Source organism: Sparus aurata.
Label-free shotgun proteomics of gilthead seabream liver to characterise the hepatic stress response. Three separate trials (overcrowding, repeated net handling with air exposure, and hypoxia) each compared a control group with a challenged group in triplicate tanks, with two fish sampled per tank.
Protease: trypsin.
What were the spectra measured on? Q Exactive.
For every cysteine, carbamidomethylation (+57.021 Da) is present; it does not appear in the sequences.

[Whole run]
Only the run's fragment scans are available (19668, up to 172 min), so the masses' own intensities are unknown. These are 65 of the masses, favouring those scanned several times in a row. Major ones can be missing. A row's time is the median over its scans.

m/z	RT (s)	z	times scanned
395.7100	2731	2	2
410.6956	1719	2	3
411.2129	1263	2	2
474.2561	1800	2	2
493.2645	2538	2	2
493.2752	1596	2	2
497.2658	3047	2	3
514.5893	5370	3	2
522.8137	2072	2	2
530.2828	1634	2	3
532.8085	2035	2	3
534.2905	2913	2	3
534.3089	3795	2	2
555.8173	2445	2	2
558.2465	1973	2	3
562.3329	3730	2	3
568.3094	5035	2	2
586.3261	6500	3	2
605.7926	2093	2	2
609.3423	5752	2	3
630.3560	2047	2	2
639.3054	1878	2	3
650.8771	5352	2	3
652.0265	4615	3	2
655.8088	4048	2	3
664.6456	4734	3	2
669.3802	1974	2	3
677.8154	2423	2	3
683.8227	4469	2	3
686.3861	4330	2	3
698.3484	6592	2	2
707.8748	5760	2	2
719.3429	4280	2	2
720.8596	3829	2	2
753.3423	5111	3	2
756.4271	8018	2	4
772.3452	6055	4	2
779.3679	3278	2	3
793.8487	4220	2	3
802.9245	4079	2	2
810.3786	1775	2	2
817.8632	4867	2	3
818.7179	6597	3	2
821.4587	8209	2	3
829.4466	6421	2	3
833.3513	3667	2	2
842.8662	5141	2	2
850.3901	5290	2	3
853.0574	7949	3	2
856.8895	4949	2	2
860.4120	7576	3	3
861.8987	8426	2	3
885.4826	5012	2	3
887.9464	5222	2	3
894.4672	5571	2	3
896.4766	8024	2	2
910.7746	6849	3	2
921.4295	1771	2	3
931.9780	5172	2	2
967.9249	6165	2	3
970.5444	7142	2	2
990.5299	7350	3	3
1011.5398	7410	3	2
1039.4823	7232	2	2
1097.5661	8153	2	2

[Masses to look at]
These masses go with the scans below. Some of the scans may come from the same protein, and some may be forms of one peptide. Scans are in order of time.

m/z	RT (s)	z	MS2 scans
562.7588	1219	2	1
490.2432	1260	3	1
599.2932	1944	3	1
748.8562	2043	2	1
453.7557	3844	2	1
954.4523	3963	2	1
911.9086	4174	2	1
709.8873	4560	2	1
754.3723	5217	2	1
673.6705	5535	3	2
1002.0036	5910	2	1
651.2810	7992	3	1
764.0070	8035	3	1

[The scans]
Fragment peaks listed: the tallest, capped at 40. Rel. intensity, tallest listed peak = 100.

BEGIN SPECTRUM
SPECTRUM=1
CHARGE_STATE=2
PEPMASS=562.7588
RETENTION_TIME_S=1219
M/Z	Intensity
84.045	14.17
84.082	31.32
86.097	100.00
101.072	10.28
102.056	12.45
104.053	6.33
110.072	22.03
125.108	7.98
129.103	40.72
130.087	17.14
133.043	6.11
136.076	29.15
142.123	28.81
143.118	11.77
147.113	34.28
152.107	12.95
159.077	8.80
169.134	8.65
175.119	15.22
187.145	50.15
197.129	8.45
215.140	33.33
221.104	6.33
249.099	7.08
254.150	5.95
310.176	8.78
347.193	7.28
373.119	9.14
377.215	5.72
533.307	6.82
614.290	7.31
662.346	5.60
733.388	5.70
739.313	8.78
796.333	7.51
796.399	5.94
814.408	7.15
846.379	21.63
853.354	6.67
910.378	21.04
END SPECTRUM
Possible peptides:
- LTGGGGGMM[Oxidation]AEK 0.60
- LTGGGGGM[Oxidation]MAEK 0.40
Labelled peaks for the first candidate:
- 86.10: immonium L/I
- 187.15: a2
- 129.10: y1-H2O
- 147.11: y1
- 215.14: b2
- 84.08: immonium K-NH3
- 846.38: y10-CH4SO
- 910.38: y10
- 130.09: y1-NH3
- 84.05: immonium E-H2O
- 102.06: immonium E
- 159.08: internal TG
- 739.31: y7
- 197.13: b2-H2O
- 796.33: y8
- 347.19: y3
- 853.35: y9
- 104.05: immonium M
- 254.15: b3-H2O

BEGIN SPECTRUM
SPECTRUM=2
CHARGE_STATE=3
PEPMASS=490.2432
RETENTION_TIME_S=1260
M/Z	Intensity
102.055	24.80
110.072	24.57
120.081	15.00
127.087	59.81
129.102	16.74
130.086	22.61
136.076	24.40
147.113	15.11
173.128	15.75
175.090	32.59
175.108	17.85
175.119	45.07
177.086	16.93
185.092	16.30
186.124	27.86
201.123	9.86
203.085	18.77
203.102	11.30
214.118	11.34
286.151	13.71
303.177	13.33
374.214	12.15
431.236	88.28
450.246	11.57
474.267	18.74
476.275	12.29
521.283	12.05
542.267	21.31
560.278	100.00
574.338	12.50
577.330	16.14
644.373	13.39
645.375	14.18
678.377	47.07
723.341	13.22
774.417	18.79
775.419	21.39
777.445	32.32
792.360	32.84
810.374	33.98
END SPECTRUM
Possible peptides:
- NVVHASDSVEGAQR 0.99
Labelled peaks:
- 560.28: y5
- 431.24: y4
- 175.12: y1
- 810.37: b8
- 792.36: b8-H2O
- 186.12: a2
- 102.06: immonium E
- 110.07: immonium H
- 542.27: y5-H2O
- 286.15: y2-NH3
- 303.18: y2
- 723.34: b7
- 374.21: y3
- 521.28: b5
- 450.25: b4
- 214.12: b2

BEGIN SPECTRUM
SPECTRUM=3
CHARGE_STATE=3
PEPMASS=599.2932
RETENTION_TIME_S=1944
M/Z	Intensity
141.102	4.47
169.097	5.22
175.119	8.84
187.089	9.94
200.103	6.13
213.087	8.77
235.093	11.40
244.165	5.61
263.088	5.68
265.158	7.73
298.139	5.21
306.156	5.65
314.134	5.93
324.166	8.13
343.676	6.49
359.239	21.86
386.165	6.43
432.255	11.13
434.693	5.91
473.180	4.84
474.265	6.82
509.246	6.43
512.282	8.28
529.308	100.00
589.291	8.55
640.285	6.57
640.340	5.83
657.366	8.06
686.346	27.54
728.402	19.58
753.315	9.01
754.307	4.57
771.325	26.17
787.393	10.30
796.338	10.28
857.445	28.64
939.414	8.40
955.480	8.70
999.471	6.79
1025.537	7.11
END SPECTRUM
Possible peptides:
- MMVGHTNPAEAQPGTVR 0.99
Labelled peaks:
- 529.31: y5
- 857.45: y8
- 771.33: b7
- 728.40: y7
- 235.09: a2
- 432.26: y4
- 753.32: b7-H2O
- 175.12: y1
- 939.41: b9
- 512.28: y5-NH3
- 657.37: y6
- 265.16: y5²⁺
- 1025.54: y10
- 386.17: b7²⁺
- 200.10: internal AQ
- 434.69: b8²⁺
- 640.34: y6-NH3
- 263.09: b2
- 169.10: internal PA
- 298.14: internal PAE
- 141.10: internal PA-CO
Probable co-eluting peptide: VSHPSCQPDTPDDLRA, charge 3, m/z 598.94; its peaks: b3 324.17, y3 359.24, y4 474.27, y5 589.29, y6 686.35, y7 787.39, b7 796.34, y9 999.47

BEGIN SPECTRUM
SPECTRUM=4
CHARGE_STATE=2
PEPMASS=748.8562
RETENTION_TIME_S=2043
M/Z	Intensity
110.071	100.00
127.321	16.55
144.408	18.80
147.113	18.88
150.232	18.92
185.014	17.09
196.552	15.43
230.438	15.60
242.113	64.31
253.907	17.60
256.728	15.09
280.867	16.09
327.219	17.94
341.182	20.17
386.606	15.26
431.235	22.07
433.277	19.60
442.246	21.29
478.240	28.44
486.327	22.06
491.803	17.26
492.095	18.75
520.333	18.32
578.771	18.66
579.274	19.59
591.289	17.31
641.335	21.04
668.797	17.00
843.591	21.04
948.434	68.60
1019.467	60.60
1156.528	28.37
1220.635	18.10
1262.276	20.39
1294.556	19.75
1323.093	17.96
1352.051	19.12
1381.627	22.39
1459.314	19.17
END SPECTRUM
Possible peptides:
- [Formyl]-NVVHASDSVEGAQR 0.35
Labelled peaks:
- 110.07: immonium H
- 948.43: y9
- 242.11: b2
- 1019.47: y10
- 478.24: b4
- 1156.53: y11
- 431.24: y4
- 641.34: y6-H2O
- 341.18: b3
- 579.27: y11²⁺ iso1
- 578.77: y11²⁺

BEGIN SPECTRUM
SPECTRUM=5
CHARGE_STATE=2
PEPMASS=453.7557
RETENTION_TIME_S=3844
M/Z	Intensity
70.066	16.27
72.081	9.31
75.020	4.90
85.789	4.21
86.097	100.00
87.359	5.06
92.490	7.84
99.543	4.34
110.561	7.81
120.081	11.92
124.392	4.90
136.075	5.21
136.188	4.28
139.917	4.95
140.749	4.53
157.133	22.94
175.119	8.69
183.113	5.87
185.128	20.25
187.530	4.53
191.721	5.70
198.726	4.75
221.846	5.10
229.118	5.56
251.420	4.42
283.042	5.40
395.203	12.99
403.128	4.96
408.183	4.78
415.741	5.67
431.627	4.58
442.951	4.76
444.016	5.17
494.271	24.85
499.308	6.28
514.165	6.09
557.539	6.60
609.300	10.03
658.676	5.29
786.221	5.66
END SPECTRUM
Possible peptides:
- LAIDVGYR 0.99
Labelled peaks:
- 86.10: immonium L/I
- 494.27: y4
- 157.13: a2
- 185.13: b2
- 395.20: y3
- 609.30: y5
- 72.08: immonium V
- 175.12: y1
- 229.12: internal ID
- 136.08: immonium Y

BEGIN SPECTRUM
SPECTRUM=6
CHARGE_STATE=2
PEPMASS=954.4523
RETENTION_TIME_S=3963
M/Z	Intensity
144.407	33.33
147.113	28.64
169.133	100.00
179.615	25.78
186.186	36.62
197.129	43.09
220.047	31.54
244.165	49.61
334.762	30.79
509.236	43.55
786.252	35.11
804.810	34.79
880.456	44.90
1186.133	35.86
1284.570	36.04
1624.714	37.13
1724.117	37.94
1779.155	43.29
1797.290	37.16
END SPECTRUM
Possible peptides:
- PVSNQVECNPYFTQPK 0.90
Labelled peaks:
- 169.13: a2
- 244.17: y2
- 880.46: y7
- 509.24: b5-NH3
- 197.13: b2
- 147.11: y1

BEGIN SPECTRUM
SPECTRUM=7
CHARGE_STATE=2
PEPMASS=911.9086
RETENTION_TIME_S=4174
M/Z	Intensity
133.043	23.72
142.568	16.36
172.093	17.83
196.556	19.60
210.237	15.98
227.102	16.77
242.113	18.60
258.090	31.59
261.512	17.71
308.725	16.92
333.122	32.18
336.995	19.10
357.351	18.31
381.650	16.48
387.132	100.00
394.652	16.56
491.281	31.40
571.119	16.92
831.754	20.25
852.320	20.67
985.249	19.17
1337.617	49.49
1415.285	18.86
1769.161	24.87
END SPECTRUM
Possible peptides:
- CPEVGEANAMCIATATK 0.90
Labelled peaks:
- 387.13: b3
- 1337.62: y13
- 258.09: b2
- 491.28: y5
- 133.04: a1

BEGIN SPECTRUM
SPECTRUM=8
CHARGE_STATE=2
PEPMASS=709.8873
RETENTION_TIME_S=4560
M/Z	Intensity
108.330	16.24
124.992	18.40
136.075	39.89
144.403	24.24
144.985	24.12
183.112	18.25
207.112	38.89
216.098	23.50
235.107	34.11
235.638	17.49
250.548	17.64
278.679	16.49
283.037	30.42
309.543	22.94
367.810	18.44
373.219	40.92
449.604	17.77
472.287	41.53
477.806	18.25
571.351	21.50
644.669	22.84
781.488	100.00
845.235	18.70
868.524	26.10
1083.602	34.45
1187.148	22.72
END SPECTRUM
Possible peptides:
- SFTNTSPLVVPTR 0.99
Labelled peaks:
- 781.49: y7
- 472.29: y4
- 373.22: y3
- 207.11: a2
- 1083.60: y10
- 235.11: b2
- 868.52: y8
- 216.10: internal TN
- 571.35: y5

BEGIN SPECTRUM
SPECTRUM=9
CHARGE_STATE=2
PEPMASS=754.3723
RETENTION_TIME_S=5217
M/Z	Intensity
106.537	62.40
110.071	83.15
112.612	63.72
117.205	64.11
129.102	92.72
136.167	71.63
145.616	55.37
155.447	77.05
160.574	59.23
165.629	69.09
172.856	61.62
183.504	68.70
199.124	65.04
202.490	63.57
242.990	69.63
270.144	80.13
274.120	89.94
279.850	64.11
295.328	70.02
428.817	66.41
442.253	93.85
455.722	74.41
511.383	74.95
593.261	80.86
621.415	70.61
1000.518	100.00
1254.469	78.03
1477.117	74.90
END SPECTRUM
Possible peptides:
- LCSFPVLVNNCGK 0.60
Labelled peaks:
- 1000.52: y9
- 129.10: y1-H2O
- 274.12: b2

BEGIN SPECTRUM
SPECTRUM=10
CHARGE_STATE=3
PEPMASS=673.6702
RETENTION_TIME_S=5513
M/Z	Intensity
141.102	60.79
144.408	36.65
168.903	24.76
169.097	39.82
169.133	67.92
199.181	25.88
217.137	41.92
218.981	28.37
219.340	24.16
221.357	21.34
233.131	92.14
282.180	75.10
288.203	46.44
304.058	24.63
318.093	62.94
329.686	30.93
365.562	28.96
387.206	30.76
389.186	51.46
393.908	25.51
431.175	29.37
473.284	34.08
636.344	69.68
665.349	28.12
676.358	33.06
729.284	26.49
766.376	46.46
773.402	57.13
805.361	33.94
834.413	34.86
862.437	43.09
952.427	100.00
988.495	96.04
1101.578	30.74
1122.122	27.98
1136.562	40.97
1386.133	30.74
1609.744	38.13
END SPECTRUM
Possible peptides:
- M[Oxidation]LQVSDDLLSQHYGQLR 0.99
Labelled peaks:
- 988.50: y8
- 233.13: a2
- 636.34: y5
- 318.09: internal SDD
- 773.40: y6
- 389.19: b3
- 766.38: y13²⁺
- 288.20: y2
- 473.28: y4
- 387.21: y6²⁺
- 1101.58: y9
- 431.18: internal SDDL
- 665.35: y11²⁺

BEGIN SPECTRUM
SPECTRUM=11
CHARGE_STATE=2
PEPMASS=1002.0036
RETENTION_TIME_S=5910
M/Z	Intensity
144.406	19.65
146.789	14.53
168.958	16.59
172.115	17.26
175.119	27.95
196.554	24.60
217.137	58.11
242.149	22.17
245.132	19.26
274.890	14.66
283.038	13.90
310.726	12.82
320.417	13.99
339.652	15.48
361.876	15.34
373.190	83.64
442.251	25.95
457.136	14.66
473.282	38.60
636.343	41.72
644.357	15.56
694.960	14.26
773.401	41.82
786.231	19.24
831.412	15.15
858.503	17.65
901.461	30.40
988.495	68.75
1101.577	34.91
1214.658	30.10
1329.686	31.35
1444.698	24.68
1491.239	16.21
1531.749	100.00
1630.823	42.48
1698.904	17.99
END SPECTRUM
Compared with scan 10, this peptide measures about 16.00 Da lighter. Recurring here: that scan's y4, y5, y6, y8 and y9. Shifted by that mass: that scan's b3 to 373.19.
Possible peptides:
- MLQVSDDLLSQHYGQLR 0.99
Labelled peaks:
- 1531.75: y13
- 373.19: b3
- 988.50: y8
- 217.14: a2
- 1630.82: y14
- 773.40: y6
- 636.34: y5
- 473.28: y4
- 1101.58: y9
- 1329.69: y11
- 901.46: y7
- 1214.66: y10
- 175.12: y1
- 1444.70: y12
- 242.15: internal LQ
- 245.13: b2

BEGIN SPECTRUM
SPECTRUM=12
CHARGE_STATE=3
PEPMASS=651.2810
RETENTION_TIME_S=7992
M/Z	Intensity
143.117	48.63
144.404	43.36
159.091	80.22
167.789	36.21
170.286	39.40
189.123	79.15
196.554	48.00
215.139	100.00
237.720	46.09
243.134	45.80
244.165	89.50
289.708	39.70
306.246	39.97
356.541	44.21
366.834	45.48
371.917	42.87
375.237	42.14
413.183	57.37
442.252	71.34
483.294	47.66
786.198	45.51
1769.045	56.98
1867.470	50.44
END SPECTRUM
Possible peptides:
- ELLNWECCDHASTFGL 0.60
Labelled peaks:
- 215.14: a2
- 159.09: immonium W
- 189.12: y2
- 243.13: b2

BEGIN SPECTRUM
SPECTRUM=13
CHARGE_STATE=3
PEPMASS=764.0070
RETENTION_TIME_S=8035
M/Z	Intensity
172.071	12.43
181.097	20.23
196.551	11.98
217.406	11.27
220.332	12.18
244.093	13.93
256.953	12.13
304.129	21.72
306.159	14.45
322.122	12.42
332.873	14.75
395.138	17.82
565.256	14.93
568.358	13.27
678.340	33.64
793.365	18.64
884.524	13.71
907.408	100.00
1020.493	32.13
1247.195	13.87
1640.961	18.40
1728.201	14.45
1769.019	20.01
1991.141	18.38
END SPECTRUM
Possible peptides:
- YCAYNIGDQNAINDLMQMR 0.90
Labelled peaks:
- 907.41: y7
- 678.34: y5
- 1020.49: y8
- 793.37: y6
- 395.14: b3
- 565.26: y4
- 306.16: y2
- 244.09: internal DQ

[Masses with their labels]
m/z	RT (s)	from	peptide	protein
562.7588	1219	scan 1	LTGGGGGMM[Oxidation]AEK (site uncertain)	SRP68
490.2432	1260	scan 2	NVVHASDSVEGAQR	NME4
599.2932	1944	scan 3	MMVGHTNPAEAQPGTVR	NME4
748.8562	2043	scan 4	[Formyl]-NVVHASDSVEGAQR (only a guess)	NME4, if the peptide is right
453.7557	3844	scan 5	LAIDVGYR	NADP-dependent oxidoreductase domain-containing protein (A0A671YX22)
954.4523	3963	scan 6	PVSNQVECNPYFTQPK	NADP-dependent oxidoreductase domain-containing protein (A0A671YX22)
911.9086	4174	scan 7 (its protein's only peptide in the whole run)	CPEVGEANAMCIATATK	PNPO (rests on one peptide)
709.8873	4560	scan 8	SFTNTSPLVVPTR	Uncharacterized oxidoreductase YjmC-like (A0A671UD72)
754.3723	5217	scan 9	LCSFPVLVNNCGK (uncertain)	PRODH2, if the peptide is right
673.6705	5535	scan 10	M[Oxidation]LQVSDDLLSQHYGQLR	NME4
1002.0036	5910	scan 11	MLQVSDDLLSQHYGQLR	NME4
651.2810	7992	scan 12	ELLNWECCDHASTFGL (uncertain)	NME4, if the peptide is right
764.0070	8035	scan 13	YCAYNIGDQNAINDLMQMR	SRP68

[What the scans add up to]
- Scans 1 and 13: 2 peptides of Signal recognition particle subunit SRP68 (SRP68, A0A671YGS2). These scans cover residues 214-244 of its 592 residues.
- Scans 2, 3, 10 and 11: 3 peptides of Nucleoside diphosphate kinase (NME4, A0A671W9T0). These scans cover residues 80-96, 129-145 and 155-168 of its 193 residues. Scans 4 and 12 may belong here too.
- Scans 5 and 6: 2 peptides of NADP-dependent oxidoreductase domain-containing protein (LOC115587196, A0A671YX22). These scans cover residues 43-50 and 189-204 of its 292 residues.